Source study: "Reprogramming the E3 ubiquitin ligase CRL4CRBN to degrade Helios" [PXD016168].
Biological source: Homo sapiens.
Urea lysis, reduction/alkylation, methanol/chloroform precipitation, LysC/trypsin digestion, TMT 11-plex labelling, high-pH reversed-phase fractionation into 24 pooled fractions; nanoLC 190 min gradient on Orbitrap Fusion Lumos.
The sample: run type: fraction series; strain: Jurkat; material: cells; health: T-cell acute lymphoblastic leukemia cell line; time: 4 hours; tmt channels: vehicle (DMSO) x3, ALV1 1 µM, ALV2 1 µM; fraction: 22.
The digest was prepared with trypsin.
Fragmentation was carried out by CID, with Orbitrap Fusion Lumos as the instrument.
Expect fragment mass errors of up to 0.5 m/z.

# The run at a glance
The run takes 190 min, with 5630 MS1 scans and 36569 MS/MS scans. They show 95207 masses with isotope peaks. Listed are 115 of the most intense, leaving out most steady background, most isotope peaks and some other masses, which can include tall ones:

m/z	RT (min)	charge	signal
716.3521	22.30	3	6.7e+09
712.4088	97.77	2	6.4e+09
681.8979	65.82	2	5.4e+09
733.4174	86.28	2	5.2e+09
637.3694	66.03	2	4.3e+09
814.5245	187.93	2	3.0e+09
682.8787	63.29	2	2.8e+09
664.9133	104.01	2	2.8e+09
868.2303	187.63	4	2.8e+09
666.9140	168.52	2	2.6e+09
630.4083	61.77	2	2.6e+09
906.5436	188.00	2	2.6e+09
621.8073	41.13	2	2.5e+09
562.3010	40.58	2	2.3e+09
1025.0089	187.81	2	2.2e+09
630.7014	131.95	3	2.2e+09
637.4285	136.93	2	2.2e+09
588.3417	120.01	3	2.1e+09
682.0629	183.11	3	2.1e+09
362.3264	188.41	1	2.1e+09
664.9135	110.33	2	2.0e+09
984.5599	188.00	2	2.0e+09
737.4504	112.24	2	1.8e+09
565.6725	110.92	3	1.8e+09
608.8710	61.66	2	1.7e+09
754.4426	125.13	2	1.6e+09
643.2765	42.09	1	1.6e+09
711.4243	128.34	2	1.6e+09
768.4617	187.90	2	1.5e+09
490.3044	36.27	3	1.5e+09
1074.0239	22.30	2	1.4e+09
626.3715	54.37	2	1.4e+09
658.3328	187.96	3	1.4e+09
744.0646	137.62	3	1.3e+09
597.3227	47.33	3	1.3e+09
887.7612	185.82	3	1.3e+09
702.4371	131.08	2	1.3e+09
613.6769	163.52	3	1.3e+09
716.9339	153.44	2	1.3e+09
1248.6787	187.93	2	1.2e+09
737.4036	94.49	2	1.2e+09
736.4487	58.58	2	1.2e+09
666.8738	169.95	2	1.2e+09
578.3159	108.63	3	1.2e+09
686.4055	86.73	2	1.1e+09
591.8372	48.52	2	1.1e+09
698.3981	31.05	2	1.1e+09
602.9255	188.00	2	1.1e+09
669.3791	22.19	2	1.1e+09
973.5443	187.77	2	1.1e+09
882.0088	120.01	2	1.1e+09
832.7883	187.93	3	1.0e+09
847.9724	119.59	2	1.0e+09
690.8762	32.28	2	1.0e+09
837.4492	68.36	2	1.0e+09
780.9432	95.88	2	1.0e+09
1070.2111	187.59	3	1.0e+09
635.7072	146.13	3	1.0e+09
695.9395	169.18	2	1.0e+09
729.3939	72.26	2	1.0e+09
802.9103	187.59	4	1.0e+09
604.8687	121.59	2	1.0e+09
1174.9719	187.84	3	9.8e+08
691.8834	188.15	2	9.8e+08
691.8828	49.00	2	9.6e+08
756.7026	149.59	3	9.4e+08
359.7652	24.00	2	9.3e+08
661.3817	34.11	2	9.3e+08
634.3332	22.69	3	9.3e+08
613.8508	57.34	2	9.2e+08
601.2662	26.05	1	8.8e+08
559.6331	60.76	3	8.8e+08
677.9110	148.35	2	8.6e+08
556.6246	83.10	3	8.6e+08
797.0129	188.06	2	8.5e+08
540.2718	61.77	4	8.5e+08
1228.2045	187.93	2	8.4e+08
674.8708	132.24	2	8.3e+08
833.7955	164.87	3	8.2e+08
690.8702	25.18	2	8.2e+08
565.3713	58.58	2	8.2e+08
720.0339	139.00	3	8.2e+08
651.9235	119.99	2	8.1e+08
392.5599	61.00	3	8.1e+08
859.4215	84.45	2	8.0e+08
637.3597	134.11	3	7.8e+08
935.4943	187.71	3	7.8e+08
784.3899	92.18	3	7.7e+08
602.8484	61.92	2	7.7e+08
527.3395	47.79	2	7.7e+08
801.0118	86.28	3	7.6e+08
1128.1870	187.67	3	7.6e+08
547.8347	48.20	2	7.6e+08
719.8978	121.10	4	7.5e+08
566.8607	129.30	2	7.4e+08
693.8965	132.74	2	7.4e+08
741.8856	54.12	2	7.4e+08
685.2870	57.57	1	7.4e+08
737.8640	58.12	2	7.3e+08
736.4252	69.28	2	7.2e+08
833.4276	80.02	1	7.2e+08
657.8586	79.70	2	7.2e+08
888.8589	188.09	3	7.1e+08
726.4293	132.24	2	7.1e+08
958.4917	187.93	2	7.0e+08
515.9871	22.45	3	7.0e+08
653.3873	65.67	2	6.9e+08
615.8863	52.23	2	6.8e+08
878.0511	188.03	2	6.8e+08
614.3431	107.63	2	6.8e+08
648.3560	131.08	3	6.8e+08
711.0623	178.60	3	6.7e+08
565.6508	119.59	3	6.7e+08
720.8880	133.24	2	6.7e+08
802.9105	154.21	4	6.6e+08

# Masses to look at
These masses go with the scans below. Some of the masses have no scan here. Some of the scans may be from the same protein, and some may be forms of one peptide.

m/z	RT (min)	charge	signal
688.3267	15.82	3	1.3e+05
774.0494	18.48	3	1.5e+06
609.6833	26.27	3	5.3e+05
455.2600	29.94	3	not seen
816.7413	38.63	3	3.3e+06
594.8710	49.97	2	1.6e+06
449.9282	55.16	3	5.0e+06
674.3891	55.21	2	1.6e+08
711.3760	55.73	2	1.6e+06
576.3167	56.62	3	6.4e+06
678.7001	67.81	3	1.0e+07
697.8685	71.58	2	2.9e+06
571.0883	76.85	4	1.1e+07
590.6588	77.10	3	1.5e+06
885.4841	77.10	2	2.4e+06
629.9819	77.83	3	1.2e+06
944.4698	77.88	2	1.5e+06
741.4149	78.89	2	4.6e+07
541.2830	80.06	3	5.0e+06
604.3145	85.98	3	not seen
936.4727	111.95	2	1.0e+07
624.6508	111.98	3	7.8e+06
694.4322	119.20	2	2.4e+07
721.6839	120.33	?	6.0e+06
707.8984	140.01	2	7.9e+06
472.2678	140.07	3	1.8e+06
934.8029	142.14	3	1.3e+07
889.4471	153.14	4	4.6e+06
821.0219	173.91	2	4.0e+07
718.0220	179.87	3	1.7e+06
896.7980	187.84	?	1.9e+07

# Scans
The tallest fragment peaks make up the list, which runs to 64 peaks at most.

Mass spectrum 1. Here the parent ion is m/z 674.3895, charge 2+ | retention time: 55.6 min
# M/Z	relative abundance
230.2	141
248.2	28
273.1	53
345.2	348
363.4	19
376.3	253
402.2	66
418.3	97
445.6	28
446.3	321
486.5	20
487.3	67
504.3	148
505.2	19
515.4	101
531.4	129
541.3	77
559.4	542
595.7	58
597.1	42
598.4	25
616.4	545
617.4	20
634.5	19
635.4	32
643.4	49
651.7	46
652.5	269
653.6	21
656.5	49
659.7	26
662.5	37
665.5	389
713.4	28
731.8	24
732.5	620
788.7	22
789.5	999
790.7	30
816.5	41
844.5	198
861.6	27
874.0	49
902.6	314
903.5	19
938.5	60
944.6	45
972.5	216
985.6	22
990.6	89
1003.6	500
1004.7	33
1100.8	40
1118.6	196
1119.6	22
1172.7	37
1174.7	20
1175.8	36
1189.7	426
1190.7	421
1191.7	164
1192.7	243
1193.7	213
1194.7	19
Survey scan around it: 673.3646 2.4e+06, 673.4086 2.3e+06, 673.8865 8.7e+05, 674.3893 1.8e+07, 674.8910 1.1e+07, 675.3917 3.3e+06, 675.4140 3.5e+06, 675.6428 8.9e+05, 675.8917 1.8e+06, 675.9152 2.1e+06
Ranking:
1. [TMT6plex]-DTLGPMQK[TMT6plex], probability 99%
From: Eukaryotic translation initiation factor 3 subunit G (EIF3G, O75821)
Identified fragments:
- 345.2: b1
- 376.3: y1
- 418.3: a2
- 446.3: b2
- 487.3: y2-NH3
- 504.3: y2
- 505.2: y2 iso1
- 531.4: a3
- 541.3: b3-H2O
- 559.4: b3
- 598.4: b4-H2O
- 616.4: b4
- 635.4: y3
- 665.5: precursor-H2O++
- 713.4: b5
- 732.5: y4
- 789.5: y5
- 790.7: y5 iso1
- 816.5: a6
- 844.5: b6
- 902.6: y6
- 903.5: y6 iso1
- 944.6: a7
- 972.5: b7
- 985.6: y7-H2O
- 1003.6: y7
- 1004.7: y7 iso1

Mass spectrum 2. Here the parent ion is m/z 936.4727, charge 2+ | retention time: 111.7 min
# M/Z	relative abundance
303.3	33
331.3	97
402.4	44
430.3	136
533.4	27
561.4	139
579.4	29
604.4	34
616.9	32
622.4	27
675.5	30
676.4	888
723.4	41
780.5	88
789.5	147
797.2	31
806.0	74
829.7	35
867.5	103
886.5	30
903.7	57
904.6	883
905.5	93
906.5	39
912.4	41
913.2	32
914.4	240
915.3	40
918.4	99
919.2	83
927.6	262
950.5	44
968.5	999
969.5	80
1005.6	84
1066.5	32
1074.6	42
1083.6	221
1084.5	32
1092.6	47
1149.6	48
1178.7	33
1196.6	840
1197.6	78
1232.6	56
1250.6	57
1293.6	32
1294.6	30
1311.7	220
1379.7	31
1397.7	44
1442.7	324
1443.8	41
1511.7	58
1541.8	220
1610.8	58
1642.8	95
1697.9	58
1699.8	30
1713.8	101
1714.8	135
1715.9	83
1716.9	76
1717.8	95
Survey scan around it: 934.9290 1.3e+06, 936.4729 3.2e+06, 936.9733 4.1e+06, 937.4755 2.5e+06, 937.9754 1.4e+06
Ranking:
1. [TMT6plex]-TVMDIDTSGTFNVSR, probability 99%
From: Peroxisomal 2,4-dienoyl-CoA reductase [(3E)-enoyl-CoA-producing] (DECR2, Q9NUI1)
Identified fragments:
- 303.3: a1
- 331.3: b1
- 402.4: a2
- 430.3: b2
- 533.4: a3
- 561.4: b3
- 604.4: y5-H2O
- 622.4: y5
- 676.4: b4
- 723.4: y6
- 780.5: y7
- 789.5: b5
- 867.5: y8
- 886.5: b6-H2O
- 904.6: b6
- 905.5: b6 iso1
- 927.6: precursor-H2O++
- 950.5: y9-H2O
- 968.5: y9
- 969.5: y9 iso1
- 1005.6: b7
- 1066.5: y10-NH3
- 1074.6: b8-H2O
- 1083.6: y10
- 1084.5: y10 iso1
- 1092.6: b8
- 1149.6: b9
- 1178.7: y11-H2O
- 1196.6: y11
- 1197.6: y11 iso1
- 1232.6: b10-H2O
- 1250.6: b10
- 1293.6: y12-H2O
- 1311.7: y12
- 1379.7: b11-H2O
- 1397.7: b11
- 1442.7: y13
- 1443.8: y13 iso1
- 1511.7: b12
- 1541.8: y14
- 1610.8: b13
- 1697.9: b14

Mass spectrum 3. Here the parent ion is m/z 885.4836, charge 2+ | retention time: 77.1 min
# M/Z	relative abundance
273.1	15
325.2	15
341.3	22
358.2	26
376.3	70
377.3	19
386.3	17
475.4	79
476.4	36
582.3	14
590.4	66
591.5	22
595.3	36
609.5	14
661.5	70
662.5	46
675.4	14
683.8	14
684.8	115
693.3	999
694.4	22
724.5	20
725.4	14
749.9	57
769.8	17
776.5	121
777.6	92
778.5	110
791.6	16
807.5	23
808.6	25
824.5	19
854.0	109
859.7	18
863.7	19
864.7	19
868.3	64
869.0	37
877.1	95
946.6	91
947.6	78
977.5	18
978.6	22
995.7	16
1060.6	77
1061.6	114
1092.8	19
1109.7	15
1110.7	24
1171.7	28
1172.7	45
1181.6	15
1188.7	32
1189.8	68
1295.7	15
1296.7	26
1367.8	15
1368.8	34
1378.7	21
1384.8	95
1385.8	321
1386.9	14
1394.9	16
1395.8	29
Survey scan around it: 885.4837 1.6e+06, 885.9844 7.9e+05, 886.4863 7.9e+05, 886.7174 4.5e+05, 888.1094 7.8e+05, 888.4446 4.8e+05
Ranking:
1. TNGLPVQNGIDADVK[TMT6plex], probability 99%
From: Pumilio homolog 1 (PUM1, Q14671)
Identified fragments:
- 358.2: a4
- 376.3: y1
- 377.3: y1 iso1
- 386.3: b4
- 475.4: y2
- 590.4: y3
- 591.5: y3 iso1
- 661.5: y4
- 693.3: y11++ or b7-NH3
- 776.5: y5
- 807.5: b8-NH3
- 824.5: b8
- 946.6: y7
- 1060.6: y8
- 1171.7: y9-NH3
- 1188.7: y9
- 1384.8: y11

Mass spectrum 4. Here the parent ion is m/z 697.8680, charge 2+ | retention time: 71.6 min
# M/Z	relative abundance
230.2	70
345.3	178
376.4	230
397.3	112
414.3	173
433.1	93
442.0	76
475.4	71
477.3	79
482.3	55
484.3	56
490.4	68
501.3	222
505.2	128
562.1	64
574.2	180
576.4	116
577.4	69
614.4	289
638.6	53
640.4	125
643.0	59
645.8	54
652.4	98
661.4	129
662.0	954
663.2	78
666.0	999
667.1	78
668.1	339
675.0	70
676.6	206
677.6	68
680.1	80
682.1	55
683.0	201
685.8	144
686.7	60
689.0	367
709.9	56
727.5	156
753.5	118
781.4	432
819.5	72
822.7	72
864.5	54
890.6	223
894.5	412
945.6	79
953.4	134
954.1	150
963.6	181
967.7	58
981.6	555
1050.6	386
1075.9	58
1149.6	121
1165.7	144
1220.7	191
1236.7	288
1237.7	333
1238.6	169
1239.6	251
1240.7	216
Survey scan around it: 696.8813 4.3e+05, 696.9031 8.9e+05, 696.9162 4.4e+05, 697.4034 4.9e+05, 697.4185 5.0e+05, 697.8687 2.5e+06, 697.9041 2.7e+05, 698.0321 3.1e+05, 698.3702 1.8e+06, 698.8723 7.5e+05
Ranking:
1. [TMT6plex]-DC[Carbamidomethyl]YLLSPAAR, probability 99%
From: E3 ubiquitin-protein ligase HERC2 (HERC2, O95714)
Identified fragments:
- 345.3: b1
- 397.3: y4-NH3
- 414.3: y4
- 477.3: a2
- 484.3: y5-NH3
- 501.3: y5
- 505.2: b2
- 614.4: y6
- 640.4: a3
- 689.0: precursor-H2O++
- 727.5: y7
- 753.5: a4
- 781.4: b4
- 890.6: y8
- 894.5: b5
- 963.6: b6-H2O
- 981.6: b6
- 1050.6: y9
- 1149.6: b8
- 1220.7: b9

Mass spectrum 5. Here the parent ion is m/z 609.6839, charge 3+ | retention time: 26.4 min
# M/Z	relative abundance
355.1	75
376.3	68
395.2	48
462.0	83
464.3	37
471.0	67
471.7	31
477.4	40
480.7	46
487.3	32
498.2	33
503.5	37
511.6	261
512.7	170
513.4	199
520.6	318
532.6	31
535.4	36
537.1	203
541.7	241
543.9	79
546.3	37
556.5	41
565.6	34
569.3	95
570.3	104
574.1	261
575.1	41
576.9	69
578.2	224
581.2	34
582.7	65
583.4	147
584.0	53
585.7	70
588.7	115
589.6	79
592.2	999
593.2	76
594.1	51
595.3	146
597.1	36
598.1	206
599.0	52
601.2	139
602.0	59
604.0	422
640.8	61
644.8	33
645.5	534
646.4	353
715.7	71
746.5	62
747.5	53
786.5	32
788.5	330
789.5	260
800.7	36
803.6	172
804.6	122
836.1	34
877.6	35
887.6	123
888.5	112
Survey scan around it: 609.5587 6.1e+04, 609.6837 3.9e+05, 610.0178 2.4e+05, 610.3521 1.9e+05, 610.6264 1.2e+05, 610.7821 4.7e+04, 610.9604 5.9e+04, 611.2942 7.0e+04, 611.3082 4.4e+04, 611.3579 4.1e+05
Ranking:
1. [TMT6plex]-SVVTGDVHGTPATK[TMT6plex], probability 99%
From: E3 ubiquitin-protein ligase HERC2 (HERC2, O95714)
Identified fragments:
- 376.3: y1
- 462.0: y7-H2O++
- 477.4: y2
- 520.6: y8++
- 541.7: b9++
- 578.2: y9++
- 592.2: b10++
- 604.0: precursor-H2O+++
- 645.5: y4
- 746.5: y5
- 788.5: b6
- 803.6: y6
- 887.6: b7

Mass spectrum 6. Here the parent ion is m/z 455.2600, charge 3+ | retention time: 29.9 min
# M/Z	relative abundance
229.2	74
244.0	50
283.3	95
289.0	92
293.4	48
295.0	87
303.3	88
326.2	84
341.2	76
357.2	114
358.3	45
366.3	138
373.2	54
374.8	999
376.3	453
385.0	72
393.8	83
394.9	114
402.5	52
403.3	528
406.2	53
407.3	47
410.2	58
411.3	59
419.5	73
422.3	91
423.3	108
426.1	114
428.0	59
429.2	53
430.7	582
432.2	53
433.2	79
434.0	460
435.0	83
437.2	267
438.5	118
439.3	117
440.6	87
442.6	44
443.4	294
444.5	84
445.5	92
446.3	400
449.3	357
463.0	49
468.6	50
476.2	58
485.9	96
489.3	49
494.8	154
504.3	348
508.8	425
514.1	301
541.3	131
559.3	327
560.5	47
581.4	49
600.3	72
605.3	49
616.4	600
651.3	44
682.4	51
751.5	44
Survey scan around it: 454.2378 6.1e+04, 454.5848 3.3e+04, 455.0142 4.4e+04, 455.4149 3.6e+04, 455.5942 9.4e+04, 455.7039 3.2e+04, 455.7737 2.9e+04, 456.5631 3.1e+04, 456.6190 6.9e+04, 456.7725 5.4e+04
Relative to scan 1, this peptide measures about 15.99 Da heavier. Recurring here: that scan's b2, b3, b4, y1 and y2. Shifted by that mass: scan 1's y3 to 651.3.
Ranking:
1. [TMT6plex]-DTLGPM[Oxidation]QK[TMT6plex], probability 99%
From: Eukaryotic translation initiation factor 3 subunit G (EIF3G, O75821)
Identified fragments:
- 326.2: y3++
- 357.2: b5++
- 374.8: y4++
- 376.3: y1
- 403.3: y5++
- 430.7: b6++
- 446.3: b2
- 449.3: precursor-H2O+++
- 485.9: b7-H2O++
- 494.8: b7++
- 504.3: y2
- 541.3: b3-H2O
- 559.3: b3
- 560.5: b3 iso1
- 616.4: b4
- 651.3: y3

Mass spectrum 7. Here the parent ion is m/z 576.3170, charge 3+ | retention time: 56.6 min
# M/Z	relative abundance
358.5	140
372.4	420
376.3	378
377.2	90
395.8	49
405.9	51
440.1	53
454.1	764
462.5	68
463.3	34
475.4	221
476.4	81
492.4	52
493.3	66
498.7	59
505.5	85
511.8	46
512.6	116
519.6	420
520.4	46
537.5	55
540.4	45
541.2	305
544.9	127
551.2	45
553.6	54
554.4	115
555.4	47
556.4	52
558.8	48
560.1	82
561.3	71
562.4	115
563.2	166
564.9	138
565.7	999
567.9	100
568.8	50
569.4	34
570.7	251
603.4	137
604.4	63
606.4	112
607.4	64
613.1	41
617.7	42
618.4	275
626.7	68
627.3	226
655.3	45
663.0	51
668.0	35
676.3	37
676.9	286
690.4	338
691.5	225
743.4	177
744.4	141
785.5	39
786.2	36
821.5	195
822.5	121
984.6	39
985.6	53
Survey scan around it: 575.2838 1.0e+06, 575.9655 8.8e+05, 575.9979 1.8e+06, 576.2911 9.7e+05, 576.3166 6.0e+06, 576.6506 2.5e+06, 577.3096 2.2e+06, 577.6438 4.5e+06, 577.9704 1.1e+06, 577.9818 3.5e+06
Ranking:
1. [TMT6plex]-VNYHYMSQVK[TMT6plex], probability 98%
From: Dual E2 ubiquitin-conjugating enzyme/E3 ubiquitin-protein ligase BIRC6 (BIRC6, Q9NR09)
Identified fragments:
- 372.4: b4++
- 376.3: y1
- 377.2: y1 iso1
- 454.1: b5++
- 475.4: y2
- 476.4: y2 iso1
- 519.6: b6++
- 563.2: b7++
- 603.4: y3
- 604.4: y3 iso1
- 606.4: b3
- 690.4: y4
- 743.4: b4
- 821.5: y5
- 822.5: y5 iso1
- 984.6: y6

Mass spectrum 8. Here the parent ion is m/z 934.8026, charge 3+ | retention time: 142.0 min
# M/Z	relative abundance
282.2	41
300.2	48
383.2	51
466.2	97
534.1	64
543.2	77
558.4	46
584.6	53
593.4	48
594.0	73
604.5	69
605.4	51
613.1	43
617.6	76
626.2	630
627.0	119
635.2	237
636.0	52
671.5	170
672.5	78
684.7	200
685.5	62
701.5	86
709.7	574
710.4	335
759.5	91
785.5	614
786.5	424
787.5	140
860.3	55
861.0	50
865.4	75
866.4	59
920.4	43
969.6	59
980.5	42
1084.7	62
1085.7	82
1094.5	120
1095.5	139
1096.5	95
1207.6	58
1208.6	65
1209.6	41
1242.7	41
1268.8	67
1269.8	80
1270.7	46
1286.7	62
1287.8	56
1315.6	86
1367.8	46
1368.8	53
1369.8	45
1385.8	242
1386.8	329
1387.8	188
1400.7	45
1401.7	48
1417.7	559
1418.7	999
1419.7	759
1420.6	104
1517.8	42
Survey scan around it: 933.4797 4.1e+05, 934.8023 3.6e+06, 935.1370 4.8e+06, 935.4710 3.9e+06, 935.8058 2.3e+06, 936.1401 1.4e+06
Ranking:
1. [TMT6plex]-TININPSDTTVPLLNDC[Carbamidomethyl]TEYHR, probability 99%
From: E3 ubiquitin-protein ligase HERC2 (HERC2, O95714)
Identified fragments:
- 558.4: b3
- 635.2: y16-H2O+++ or b10-H2O++
- 671.5: b4
- 672.5: b4 iso1
- 684.7: b11-H2O++
- 709.7: y11++
- 785.5: b5
- 865.4: y6
- 969.6: b7
- 980.5: y7
- 1084.7: b8
- 1094.5: y8
- 1207.6: y9
- 1268.8: b10-H2O
- 1269.8: b10-NH3
- 1270.7: b10-NH3 iso1
- 1286.7: b10
- 1287.8: b10 iso1
- 1367.8: b11-H2O
- 1368.8: b11-NH3
- 1369.8: b11-NH3 iso1
- 1385.8: b11
- 1400.7: y11-NH3
- 1401.7: y11-NH3 iso1
- 1417.7: y11

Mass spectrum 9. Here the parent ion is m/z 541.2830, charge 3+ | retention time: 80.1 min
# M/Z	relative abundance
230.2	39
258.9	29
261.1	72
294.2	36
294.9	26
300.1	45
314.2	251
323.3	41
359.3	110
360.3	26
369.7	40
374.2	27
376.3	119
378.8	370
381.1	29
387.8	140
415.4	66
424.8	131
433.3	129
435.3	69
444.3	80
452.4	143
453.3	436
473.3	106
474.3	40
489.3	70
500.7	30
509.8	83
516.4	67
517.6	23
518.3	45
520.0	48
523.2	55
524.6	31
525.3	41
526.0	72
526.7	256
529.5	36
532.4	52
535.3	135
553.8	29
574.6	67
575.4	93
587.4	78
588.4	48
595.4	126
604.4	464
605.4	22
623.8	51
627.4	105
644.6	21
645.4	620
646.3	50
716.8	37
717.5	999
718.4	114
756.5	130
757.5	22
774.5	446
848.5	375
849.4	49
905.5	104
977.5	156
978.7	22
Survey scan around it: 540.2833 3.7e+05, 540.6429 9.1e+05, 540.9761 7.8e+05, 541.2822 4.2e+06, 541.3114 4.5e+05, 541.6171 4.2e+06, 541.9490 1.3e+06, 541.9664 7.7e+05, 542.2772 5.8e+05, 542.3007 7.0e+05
Ranking:
1. [TMT6plex]-GDAMIMEET[Dehydrated]GK[TMT6plex], probability 85%
From: Proliferation-associated protein 2G4 (PA2G4, Q9UQ80)
Identified fragments:
- 323.3: y4++
- 359.3: b5++ or y1-NH3
- 374.2: a2
- 376.3: y1
- 378.8: y5-H2O++
- 387.8: y5++
- 415.4: y2-H2O
- 424.8: b6++
- 433.3: y2
- 453.3: y6++
- 473.3: b3
- 474.3: b3 iso1
- 489.3: b7++
- 509.8: y7++
- 516.4: y3
- 535.3: precursor-H2O+++
- 575.4: y8++
- 595.4: b9++
- 604.4: b4
- 605.4: b4 iso1
- 627.4: y4-H2O
- 645.4: y4
- 646.3: y4 iso1
- 717.5: b5
- 718.4: b5 iso1
- 756.5: y5-H2O
- 757.5: y5-H2O iso1
- 774.5: y5
- 848.5: b6
- 849.4: b6 iso1
- 905.5: y6
- 977.5: b7
- 978.7: b7 iso1

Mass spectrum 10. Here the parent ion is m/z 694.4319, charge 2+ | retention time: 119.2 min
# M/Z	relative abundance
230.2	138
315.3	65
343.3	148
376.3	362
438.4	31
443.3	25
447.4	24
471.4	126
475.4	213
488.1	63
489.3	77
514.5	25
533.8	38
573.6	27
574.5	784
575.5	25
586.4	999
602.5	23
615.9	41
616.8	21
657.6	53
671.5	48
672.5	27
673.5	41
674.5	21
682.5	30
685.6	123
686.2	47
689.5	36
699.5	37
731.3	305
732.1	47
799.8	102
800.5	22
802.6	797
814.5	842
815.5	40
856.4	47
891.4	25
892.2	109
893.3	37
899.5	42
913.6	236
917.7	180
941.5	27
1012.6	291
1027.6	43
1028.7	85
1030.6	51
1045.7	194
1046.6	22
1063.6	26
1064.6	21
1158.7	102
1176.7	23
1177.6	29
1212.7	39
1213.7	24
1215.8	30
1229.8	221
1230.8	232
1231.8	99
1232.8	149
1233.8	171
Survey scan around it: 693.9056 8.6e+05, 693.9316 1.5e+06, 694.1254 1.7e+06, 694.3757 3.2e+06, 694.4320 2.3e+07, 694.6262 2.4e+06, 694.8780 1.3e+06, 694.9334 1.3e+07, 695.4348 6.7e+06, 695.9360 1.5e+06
Ranking:
1. [TMT6plex]-LQDLDVVK[TMT6plex], probability 99%
From: E3 ubiquitin-protein ligase HERC2 (HERC2, O95714)
Identified fragments:
- 315.3: a1
- 343.3: b1
- 376.3: y1
- 443.3: a2
- 471.4: b2
- 475.4: y2
- 574.5: y3
- 575.5: y3 iso1
- 586.4: b3
- 682.5: b4-NH3
- 685.6: precursor-H2O++
- 689.5: y4
- 699.5: b4
- 802.6: y5
- 814.5: b5
- 815.5: b5 iso1
- 899.5: y6-H2O
- 913.6: b6
- 917.7: y6
- 1012.6: b7
- 1027.6: y7-H2O
- 1028.7: y7-NH3
- 1045.7: y7
- 1046.6: y7 iso1

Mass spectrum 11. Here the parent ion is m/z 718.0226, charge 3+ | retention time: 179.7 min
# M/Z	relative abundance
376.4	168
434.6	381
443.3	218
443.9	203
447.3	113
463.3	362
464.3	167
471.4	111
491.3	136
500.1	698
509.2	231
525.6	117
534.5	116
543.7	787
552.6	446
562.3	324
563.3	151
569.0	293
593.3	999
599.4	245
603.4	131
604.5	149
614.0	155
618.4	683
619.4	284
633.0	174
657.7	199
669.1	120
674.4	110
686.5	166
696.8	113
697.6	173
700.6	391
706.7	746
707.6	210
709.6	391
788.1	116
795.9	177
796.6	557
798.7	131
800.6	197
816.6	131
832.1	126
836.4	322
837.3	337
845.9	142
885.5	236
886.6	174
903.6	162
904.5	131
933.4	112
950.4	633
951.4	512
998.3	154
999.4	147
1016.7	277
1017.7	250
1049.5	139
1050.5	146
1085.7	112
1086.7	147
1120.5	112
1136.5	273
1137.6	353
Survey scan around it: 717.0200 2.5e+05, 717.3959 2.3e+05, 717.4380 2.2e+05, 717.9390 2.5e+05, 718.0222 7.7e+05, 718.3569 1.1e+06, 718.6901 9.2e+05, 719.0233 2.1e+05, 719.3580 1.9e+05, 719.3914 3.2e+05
Ranking:
1. [TMT6plex]-GIAFPTSISVNNC[Carbamidomethyl]VC[Carbamidomethyl]HF, probability 99%
From: Proliferation-associated protein 2G4 (PA2G4, Q9UQ80)
Identified fragments:
- 463.3: y3
- 471.4: b3
- 500.1: b8-H2O++
- 509.2: b8++
- 525.6: y8++
- 543.7: b9-H2O++
- 552.6: b9++
- 562.3: y4
- 563.3: y4 iso1
- 569.0: y9++
- 618.4: b4
- 619.4: b4 iso1
- 669.1: y11++
- 795.9: b13++
- 816.6: b6
- 836.4: y6
- 903.6: b7
- 933.4: y7-NH3 or y16++
- 950.4: y7
- 1016.7: b8
- 1049.5: y8
- 1085.7: b9-H2O
- 1136.5: y9

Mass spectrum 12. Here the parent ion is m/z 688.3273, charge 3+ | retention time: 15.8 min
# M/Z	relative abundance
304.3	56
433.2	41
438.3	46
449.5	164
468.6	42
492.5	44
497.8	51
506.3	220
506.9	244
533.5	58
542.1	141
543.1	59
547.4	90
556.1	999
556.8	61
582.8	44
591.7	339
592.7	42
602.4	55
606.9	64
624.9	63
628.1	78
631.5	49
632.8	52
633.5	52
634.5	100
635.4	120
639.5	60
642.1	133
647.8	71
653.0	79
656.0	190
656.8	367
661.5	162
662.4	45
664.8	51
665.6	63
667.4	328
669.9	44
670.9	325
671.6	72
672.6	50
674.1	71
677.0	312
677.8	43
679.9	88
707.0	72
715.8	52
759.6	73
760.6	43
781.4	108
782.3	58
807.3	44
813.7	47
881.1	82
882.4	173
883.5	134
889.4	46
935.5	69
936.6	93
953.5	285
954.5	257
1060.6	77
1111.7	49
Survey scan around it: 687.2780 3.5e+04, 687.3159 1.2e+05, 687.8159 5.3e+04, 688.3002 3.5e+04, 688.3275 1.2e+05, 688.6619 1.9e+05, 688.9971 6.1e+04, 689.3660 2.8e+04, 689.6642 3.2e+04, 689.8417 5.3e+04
Ranking:
1. [TMT6plex]-AHLGSSDNVATM[Oxidation]SNEER, probability 99%
From: Soluble lamin-associated protein of 75 kDa (FAM169A, Q9Y6X4)
Identified fragments:
- 304.3: y2
- 433.2: y3
- 438.3: b2
- 449.5: b7++
- 506.3: b8++
- 533.5: b3-H2O
- 547.4: y4
- 556.1: b9++
- 591.7: b10++
- 634.5: y5
- 642.1: b11++
- 667.4: a5
- 781.4: y6
- 882.4: y7
- 953.5: y8

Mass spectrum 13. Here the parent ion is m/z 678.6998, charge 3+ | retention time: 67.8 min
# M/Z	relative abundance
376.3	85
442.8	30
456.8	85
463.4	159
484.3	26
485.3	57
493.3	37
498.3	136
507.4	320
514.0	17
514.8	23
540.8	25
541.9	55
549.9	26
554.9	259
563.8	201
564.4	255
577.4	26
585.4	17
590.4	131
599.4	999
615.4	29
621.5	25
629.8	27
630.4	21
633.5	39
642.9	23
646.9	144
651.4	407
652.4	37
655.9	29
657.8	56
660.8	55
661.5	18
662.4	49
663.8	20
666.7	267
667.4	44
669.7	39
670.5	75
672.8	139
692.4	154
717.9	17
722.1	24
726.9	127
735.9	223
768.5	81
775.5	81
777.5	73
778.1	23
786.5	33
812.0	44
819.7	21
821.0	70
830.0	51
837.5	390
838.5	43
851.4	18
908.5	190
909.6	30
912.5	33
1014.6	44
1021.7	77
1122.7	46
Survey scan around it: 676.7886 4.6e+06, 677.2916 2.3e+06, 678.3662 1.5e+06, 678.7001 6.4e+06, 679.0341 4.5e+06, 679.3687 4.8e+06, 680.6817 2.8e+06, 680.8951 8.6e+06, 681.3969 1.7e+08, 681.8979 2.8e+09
Ranking:
1. [TMT6plex]-VAC[Carbamidomethyl]GSAHTLAWSTSK[TMT6plex], probability 99%
From: E3 ubiquitin-protein ligase HERC2 (HERC2, O95714)
Identified fragments:
- 376.3: y1
- 456.8: b7++
- 463.4: y2
- 498.3: b8-H2O++
- 507.4: b8++
- 554.9: b9-H2O++
- 563.8: b9++
- 564.4: y3
- 590.4: b10-H2O++
- 599.4: b10++ or b4-H2O
- 630.4: y9++
- 633.5: y4-H2O
- 651.4: y4
- 652.4: y4 iso1
- 672.8: precursor-H2O+++
- 692.4: b11++
- 726.9: b12-H2O++
- 735.9: b12++
- 775.5: b6
- 786.5: b13++
- 830.0: b14++
- 837.5: y5
- 838.5: y5 iso1
- 908.5: y6
- 909.6: y6 iso1
- 912.5: b7
- 1021.7: y7
- 1122.7: y8

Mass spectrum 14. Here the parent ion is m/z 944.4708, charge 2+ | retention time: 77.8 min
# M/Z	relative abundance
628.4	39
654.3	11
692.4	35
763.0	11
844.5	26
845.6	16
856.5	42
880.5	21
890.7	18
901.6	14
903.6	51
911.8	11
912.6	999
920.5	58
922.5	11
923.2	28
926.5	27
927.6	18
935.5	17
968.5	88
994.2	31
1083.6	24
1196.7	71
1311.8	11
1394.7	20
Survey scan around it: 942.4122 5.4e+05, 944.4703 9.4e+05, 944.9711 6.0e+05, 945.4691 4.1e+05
Relative to scan 2, the neutral mass is about 16.00 Da heavier. Recurring here: that scan's y9, y10 and y11. Shifted by that mass: that scan's b4 to 692.4, b6 to 920.5.
Ranking:
1. [TMT6plex]-TVM[Oxidation]DIDTSGTFNVSR, probability 90%
From: Peroxisomal 2,4-dienoyl-CoA reductase [(3E)-enoyl-CoA-producing] (DECR2, Q9NUI1)
Identified fragments:
- 692.4: b4
- 920.5: b6
- 968.5: y9
- 1083.6: y10
- 1196.7: y11

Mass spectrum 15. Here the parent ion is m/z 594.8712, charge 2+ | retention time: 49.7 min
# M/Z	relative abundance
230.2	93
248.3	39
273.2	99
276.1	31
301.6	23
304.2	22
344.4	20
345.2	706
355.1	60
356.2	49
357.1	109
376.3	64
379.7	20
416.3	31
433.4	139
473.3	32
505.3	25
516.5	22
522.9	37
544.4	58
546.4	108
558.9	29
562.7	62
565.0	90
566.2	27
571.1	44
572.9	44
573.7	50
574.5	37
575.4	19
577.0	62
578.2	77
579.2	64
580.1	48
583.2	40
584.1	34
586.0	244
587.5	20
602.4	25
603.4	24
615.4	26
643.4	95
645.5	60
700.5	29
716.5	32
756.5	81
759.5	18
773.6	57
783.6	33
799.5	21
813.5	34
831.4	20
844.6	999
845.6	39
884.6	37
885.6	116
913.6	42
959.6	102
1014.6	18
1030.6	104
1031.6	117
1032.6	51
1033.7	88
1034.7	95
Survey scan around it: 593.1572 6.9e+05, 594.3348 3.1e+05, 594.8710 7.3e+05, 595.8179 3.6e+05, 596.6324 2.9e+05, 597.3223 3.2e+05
Ranking:
1. [TMT6plex]-DQLGGLK[TMT6plex], probability 90%
2. [TMT6plex]-DQLGLGK[TMT6plex], probability 5%
From: E3 ubiquitin-protein ligase HERC2 (HERC2, O95714)
Identified fragments (first sequence):
- 345.2: b1
- 376.3: y1
- 473.3: b2
- 546.4: y3
- 586.0: precursor-H2O++
- 615.4: a4
- 643.4: b4
- 700.5: b5
- 716.5: y5
- 813.5: b6
- 844.6: y6
- 845.6: y6 iso1

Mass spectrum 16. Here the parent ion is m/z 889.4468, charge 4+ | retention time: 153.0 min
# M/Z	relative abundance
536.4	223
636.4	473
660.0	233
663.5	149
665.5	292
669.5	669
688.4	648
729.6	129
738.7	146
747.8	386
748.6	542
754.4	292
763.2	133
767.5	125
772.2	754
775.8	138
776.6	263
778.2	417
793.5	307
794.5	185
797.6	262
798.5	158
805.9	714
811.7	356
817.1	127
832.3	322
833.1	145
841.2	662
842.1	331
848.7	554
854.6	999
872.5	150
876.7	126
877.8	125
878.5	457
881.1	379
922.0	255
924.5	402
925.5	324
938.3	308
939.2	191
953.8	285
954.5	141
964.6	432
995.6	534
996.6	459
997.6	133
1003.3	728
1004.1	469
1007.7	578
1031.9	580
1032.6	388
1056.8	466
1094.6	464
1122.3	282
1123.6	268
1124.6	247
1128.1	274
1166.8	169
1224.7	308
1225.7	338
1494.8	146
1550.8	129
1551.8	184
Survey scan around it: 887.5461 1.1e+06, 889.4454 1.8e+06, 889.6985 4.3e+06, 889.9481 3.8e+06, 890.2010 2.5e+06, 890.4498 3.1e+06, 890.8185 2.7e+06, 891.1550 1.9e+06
Ranking:
1. [TMT6plex]-FLSGTSPHGTNQHSPQVGPTATQAMQEFLTR, probability 90%
From: Dual E2 ubiquitin-conjugating enzyme/E3 ubiquitin-protein ligase BIRC6 (BIRC6, Q9NR09)
Identified fragments:
- 536.4: y4
- 636.4: b16+++
- 665.5: y5
- 688.4: b18+++
- 754.4: b20+++
- 778.2: b21+++
- 793.5: y6
- 794.5: y6 iso1
- 797.6: b13++
- 811.7: b22+++
- 841.2: b14++
- 924.5: y7
- 938.3: y17++
- 953.8: b16++
- 995.6: y8
- 1003.3: b17++
- 1031.9: b18++
- 1123.6: y9
- 1224.7: y10
- 1550.8: y14

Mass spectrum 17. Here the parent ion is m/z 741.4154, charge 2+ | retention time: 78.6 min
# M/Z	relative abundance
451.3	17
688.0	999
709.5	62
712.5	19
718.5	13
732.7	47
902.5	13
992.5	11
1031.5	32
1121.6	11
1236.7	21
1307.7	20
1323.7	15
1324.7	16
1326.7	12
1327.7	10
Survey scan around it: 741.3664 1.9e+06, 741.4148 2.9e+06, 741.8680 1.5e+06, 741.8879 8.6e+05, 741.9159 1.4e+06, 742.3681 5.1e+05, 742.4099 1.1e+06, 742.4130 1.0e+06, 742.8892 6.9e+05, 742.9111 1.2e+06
Ranking:
1. [Acetyl]-MLYQTINSLK[TMT6plex], probability 60%
From: Chitinase-3-like protein 2 (CHI3L2, Q15782), if the peptide is right
Identified fragments:
- 732.7: precursor-H2O++

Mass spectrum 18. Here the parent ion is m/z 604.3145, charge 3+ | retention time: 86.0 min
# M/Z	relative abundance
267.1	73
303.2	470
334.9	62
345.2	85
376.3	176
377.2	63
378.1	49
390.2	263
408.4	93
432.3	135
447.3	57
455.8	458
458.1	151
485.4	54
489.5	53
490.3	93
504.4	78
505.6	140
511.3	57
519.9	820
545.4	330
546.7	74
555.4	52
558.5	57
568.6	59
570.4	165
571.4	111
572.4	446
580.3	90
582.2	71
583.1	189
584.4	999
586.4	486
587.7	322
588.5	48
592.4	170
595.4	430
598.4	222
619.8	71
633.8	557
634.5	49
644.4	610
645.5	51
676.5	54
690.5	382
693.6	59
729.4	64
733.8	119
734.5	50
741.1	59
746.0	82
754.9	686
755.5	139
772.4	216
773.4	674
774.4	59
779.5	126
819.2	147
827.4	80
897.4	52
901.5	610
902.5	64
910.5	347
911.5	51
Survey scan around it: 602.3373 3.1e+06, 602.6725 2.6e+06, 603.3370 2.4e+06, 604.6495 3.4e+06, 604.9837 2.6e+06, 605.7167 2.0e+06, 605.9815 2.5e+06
Ranking:
1. [TMT6plex]-DLQWEHEVLEQR, probability 99%
From: Dynein regulatory complex subunit 4 (GAS8, O95995)
Identified fragments:
- 303.2: y2
- 345.2: b1
- 432.3: y3
- 455.8: y7++
- 519.9: b6++
- 545.4: y4
- 584.4: b7++
- 586.4: b3
- 598.4: precursor-H2O+++
- 633.8: b8++
- 644.4: y5
- 645.5: y5 iso1
- 690.5: b9++
- 733.8: y11++
- 746.0: b10-H2O++
- 754.9: b10++
- 772.4: b4
- 773.4: y6
- 774.4: y6 iso1
- 819.2: b11++
- 901.5: b5
- 902.5: b5 iso1
- 910.5: y7
- 911.5: y7 iso1

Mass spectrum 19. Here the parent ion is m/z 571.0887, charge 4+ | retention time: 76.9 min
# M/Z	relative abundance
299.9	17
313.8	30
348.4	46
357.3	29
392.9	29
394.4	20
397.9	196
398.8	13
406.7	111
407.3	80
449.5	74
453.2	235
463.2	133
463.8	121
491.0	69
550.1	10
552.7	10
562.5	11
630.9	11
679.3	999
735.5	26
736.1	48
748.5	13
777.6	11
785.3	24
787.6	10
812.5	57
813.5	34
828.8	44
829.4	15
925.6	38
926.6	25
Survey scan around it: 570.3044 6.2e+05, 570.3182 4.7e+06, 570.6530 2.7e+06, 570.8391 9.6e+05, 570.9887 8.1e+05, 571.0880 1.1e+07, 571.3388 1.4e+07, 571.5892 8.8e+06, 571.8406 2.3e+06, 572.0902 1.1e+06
Ranking:
1. [TMT6plex]-HC[Carbamidomethyl]VSVIPDK[TMT6plex]PSLNK[TMT6plex], probability 90%
From: Centriolar coiled-coil protein of 110 kDa (CCP110, O43303)
Identified fragments:
- 313.8: b3++
- 357.3: b4++
- 397.9: b5-H2O++
- 406.7: b5++
- 453.2: y8+++
- 463.2: b6++
- 491.0: y9+++
- 679.3: y8++
- 735.5: y9++
- 785.3: y10++
- 812.5: b5
- 813.5: b5 iso1
- 828.8: y11++
- 925.6: b6
- 926.6: b6 iso1

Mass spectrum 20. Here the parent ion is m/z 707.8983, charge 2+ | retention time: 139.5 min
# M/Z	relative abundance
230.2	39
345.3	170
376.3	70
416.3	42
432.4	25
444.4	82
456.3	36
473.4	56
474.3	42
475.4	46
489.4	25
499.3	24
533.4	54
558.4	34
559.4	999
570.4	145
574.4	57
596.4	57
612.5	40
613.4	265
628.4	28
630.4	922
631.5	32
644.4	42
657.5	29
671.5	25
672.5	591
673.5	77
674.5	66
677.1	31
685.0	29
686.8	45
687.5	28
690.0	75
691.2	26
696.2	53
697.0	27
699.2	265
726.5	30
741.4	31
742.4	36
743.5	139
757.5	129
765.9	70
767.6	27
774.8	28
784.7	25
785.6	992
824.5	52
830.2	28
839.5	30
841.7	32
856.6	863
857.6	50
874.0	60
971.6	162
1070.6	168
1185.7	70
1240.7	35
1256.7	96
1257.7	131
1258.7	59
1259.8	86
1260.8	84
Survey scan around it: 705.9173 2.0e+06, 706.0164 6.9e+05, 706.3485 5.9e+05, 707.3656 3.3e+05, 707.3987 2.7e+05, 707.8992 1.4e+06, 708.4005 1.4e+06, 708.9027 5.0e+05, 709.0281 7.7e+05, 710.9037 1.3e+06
Ranking:
1. [TMT6plex]-DVDLIPPFNR, probability 99%
From: E3 ubiquitin-protein ligase HERC2 (HERC2, O95714) (or a close relative)
Identified fragments:
- 345.3: b1
- 416.3: a2
- 444.4: b2
- 533.4: y4
- 559.4: b3
- 613.4: y5-NH3
- 630.4: y5
- 631.5: y5 iso1
- 644.4: a4
- 672.5: b4
- 673.5: b4 iso1
- 699.2: precursor-H2O++
- 726.5: y6-NH3
- 743.5: y6
- 757.5: a5
- 767.6: b5-H2O
- 785.6: b5
- 839.5: y7-NH3
- 856.6: y7
- 857.6: y7 iso1
- 971.6: y8
- 1070.6: y9
- 1240.7: b9

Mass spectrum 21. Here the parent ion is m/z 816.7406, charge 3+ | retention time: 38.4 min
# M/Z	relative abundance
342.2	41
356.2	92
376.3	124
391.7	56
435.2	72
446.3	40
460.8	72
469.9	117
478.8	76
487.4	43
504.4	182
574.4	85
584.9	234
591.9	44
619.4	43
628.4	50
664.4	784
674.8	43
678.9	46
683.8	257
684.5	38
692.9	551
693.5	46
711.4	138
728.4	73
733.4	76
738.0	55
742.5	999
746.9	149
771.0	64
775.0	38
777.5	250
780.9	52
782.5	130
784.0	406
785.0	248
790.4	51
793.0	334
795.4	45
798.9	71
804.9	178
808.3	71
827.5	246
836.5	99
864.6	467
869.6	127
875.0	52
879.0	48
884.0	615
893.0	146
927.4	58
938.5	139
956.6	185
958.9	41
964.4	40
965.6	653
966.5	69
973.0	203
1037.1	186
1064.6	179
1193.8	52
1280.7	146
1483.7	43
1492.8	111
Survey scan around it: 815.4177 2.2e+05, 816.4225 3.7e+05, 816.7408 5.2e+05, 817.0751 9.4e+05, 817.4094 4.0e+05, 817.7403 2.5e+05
Ranking:
1. [TMT6plex]-SEAGHASSPDSEVTSLC[Carbamidomethyl]QK[TMT6plex], probability 99%
From: Zinc finger CCHC domain-containing protein 8 (ZCCHC8, Q6NZY4)
Identified fragments:
- 356.2: b5++
- 376.3: y1
- 391.7: b6++
- 435.2: b7++
- 446.3: b2
- 469.9: b8-H2O++
- 478.8: b8++
- 487.4: y2-NH3
- 504.4: y2
- 574.4: b4
- 584.9: b10++
- 619.4: b11-H2O++
- 628.4: b11++
- 664.4: y3
- 683.8: b12-H2O++
- 692.9: b12++
- 711.4: b5
- 733.4: b13-H2O++
- 738.0: y11-H2O++
- 742.5: b13++
- 746.9: y11++
- 777.5: y4
- 782.5: b6
- 784.0: b14-H2O++
- 790.4: y12++
- 793.0: b14++
- 827.5: b15-H2O++
- 836.5: b15++
- 864.6: y5
- 869.6: b7 or y14++
- 884.0: b16-H2O++
- 893.0: b16++
- 956.6: b8
- 965.6: y6
- 973.0: b17++
- 1037.1: b18++
- 1064.6: y7
- 1193.8: y8
- 1280.7: y9
- 1483.7: b13
- 1492.8: y11

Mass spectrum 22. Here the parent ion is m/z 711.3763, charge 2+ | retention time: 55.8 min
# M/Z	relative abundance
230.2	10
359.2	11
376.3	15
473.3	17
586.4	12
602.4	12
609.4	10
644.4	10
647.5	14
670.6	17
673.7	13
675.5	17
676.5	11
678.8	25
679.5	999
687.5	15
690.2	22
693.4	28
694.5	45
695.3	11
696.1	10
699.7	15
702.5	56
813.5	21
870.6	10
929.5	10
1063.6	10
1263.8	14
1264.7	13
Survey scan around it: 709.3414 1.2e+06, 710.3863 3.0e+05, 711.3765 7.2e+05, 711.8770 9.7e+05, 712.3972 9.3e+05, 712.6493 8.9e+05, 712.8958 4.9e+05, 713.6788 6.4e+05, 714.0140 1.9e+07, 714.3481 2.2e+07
Ranking:
1. [TMT6plex]-ENIQVGMM[Oxidation]VR, probability 50%
2. [TMT6plex]-ENIQVGM[Oxidation]MVR, probability 40%
From: E3 ubiquitin-protein ligase HERC2 (HERC2, O95714)
Identified fragments (first sequence):
- 473.3: b2
- 586.4: b3
- 702.5: precursor-H2O++
- 813.5: b5
- 870.6: b6

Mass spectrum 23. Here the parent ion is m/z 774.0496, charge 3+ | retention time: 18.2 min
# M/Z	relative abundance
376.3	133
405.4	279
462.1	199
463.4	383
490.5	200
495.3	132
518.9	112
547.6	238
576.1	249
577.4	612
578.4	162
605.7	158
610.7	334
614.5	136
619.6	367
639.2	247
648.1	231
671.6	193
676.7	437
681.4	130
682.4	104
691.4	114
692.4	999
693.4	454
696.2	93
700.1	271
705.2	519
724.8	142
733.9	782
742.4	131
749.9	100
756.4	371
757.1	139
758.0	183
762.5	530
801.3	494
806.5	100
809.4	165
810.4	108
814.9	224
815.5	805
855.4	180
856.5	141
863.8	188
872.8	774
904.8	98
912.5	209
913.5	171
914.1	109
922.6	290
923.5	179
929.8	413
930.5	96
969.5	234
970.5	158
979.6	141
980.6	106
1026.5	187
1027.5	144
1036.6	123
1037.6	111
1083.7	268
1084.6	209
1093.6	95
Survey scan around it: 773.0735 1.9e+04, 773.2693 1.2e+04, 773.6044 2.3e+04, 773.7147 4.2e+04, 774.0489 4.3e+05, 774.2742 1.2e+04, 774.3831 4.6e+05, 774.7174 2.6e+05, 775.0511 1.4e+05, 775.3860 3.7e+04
Ranking:
1. [TMT6plex]-QHGEQLGGGGSGGGGYNN[Deamidated]SK[TMT6plex], probability 55%
2. [TMT6plex]-QHGEQLGGGGSGGGGYN[Deamidated]NSK[TMT6plex], probability 45%
From: Pumilio homolog 1 (PUM1, Q14671)
Identified fragments (first sequence):
- 376.3: y1
- 405.4: b5++
- 463.4: y2
- 490.5: b7++
- 495.3: b2
- 518.9: b8++
- 547.6: b9++
- 576.1: b10++
- 578.4: y3
- 614.5: y11++
- 619.6: b11++
- 648.1: b12++
- 671.6: y13++
- 676.7: b13++
- 681.4: b4
- 692.4: y4
- 693.4: y4 iso1
- 700.1: y14++
- 705.2: b14++
- 756.4: y15++
- 809.4: b5
- 810.4: b5 iso1
- 814.9: b16++
- 855.4: y5
- 912.5: y6
- 922.6: b6
- 923.5: b6 iso1
- 929.8: b18++
- 969.5: y7
- 970.5: y7 iso1
- 979.6: b7
- 980.6: b7 iso1
- 1026.5: y8
- 1027.5: y8 iso1
- 1036.6: b8
- 1083.7: y9
- 1084.6: y9 iso1
- 1093.6: b9

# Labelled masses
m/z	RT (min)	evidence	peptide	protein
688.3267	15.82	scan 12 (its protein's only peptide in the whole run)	[TMT6plex]-AHLGSSDNVATM[Oxidation]SNEER	FAM169A (rests on one peptide)
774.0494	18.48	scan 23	[TMT6plex]-QHGEQLGGGGSGGGGYNN[Deamidated]SK[TMT6plex] (site uncertain)	PUM1
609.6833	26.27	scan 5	[TMT6plex]-SVVTGDVHGTPATK[TMT6plex]	HERC2
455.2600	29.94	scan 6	[TMT6plex]-DTLGPM[Oxidation]QK[TMT6plex]	EIF3G
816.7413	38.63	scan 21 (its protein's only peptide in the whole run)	[TMT6plex]-SEAGHASSPDSEVTSLC[Carbamidomethyl]QK[TMT6plex]	ZCCHC8 (rests on one peptide)
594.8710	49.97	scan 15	[TMT6plex]-DQLGGLK[TMT6plex]	HERC2
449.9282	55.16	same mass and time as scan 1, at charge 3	[TMT6plex]-DTLGPMQK[TMT6plex]	EIF3G
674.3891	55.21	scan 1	[TMT6plex]-DTLGPMQK[TMT6plex]	EIF3G
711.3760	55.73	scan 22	[TMT6plex]-ENIQVGMM[Oxidation]VR (site uncertain)	HERC2
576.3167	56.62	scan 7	[TMT6plex]-VNYHYMSQVK[TMT6plex]	BIRC6
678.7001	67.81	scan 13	[TMT6plex]-VAC[Carbamidomethyl]GSAHTLAWSTSK[TMT6plex]	HERC2
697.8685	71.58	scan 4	[TMT6plex]-DC[Carbamidomethyl]YLLSPAAR	HERC2
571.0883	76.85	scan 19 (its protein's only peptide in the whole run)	[TMT6plex]-HC[Carbamidomethyl]VSVIPDK[TMT6plex]PSLNK[TMT6plex]	CCP110 (rests on one peptide)
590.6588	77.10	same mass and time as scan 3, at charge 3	TNGLPVQNGIDADVK[TMT6plex]	PUM1
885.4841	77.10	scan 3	TNGLPVQNGIDADVK[TMT6plex]	PUM1
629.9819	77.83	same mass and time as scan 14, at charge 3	[TMT6plex]-TVM[Oxidation]DIDTSGTFNVSR	DECR2
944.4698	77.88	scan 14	[TMT6plex]-TVM[Oxidation]DIDTSGTFNVSR	DECR2
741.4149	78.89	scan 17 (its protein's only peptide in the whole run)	[Acetyl]-MLYQTINSLK[TMT6plex] (uncertain)	CHI3L2, if the peptide is right (rests on one peptide)
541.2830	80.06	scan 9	[TMT6plex]-GDAMIMEET[Dehydrated]GK[TMT6plex]	PA2G4
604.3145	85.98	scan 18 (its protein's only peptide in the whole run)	[TMT6plex]-DLQWEHEVLEQR	GAS8 (rests on one peptide)
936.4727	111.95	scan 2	[TMT6plex]-TVMDIDTSGTFNVSR	DECR2
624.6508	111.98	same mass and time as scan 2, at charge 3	[TMT6plex]-TVMDIDTSGTFNVSR	DECR2
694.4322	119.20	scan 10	[TMT6plex]-LQDLDVVK[TMT6plex]	HERC2
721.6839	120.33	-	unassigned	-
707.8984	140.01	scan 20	[TMT6plex]-DVDLIPPFNR	HERC2 (or a close relative)
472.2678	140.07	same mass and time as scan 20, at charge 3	[TMT6plex]-DVDLIPPFNR	HERC2 (or a close relative)
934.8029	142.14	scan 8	[TMT6plex]-TININPSDTTVPLLNDC[Carbamidomethyl]TEYHR	HERC2
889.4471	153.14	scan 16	[TMT6plex]-FLSGTSPHGTNQHSPQVGPTATQAMQEFLTR	BIRC6
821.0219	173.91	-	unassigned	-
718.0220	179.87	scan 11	[TMT6plex]-GIAFPTSISVNNC[Carbamidomethyl]VC[Carbamidomethyl]HF	PA2G4
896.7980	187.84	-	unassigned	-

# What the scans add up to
- Scans 3 and 23: 2 peptides of Pumilio homolog 1 (PUM1, Q14671). These scans cover residues 88-107 and 279-293 of its 1186 residues.
- Scans 4, 5, 8, 10, 13, 15, 20 and 22: 8 peptides of E3 ubiquitin-protein ligase HERC2 (HERC2, O95714). These scans cover residues 263-276, 654-661, 1716-1725, 2569-2578, 2865-2886, 2970-2976, 4306-4320 and 4516-4525 of its 4834 residues. 1 of the peptides could also come from a close relative.
- Scans 7 and 16: 2 peptides of Dual E2 ubiquitin-conjugating enzyme/E3 ubiquitin-protein ligase BIRC6 (BIRC6, Q9NR09). These scans cover residues 2765-2795 and 4555-4564 of its 4857 residues.
- Scans 9 and 11: 2 peptides of Proliferation-associated protein 2G4 (PA2G4, Q9UQ80). These scans cover residues 52-62 and 73-89 of its 394 residues.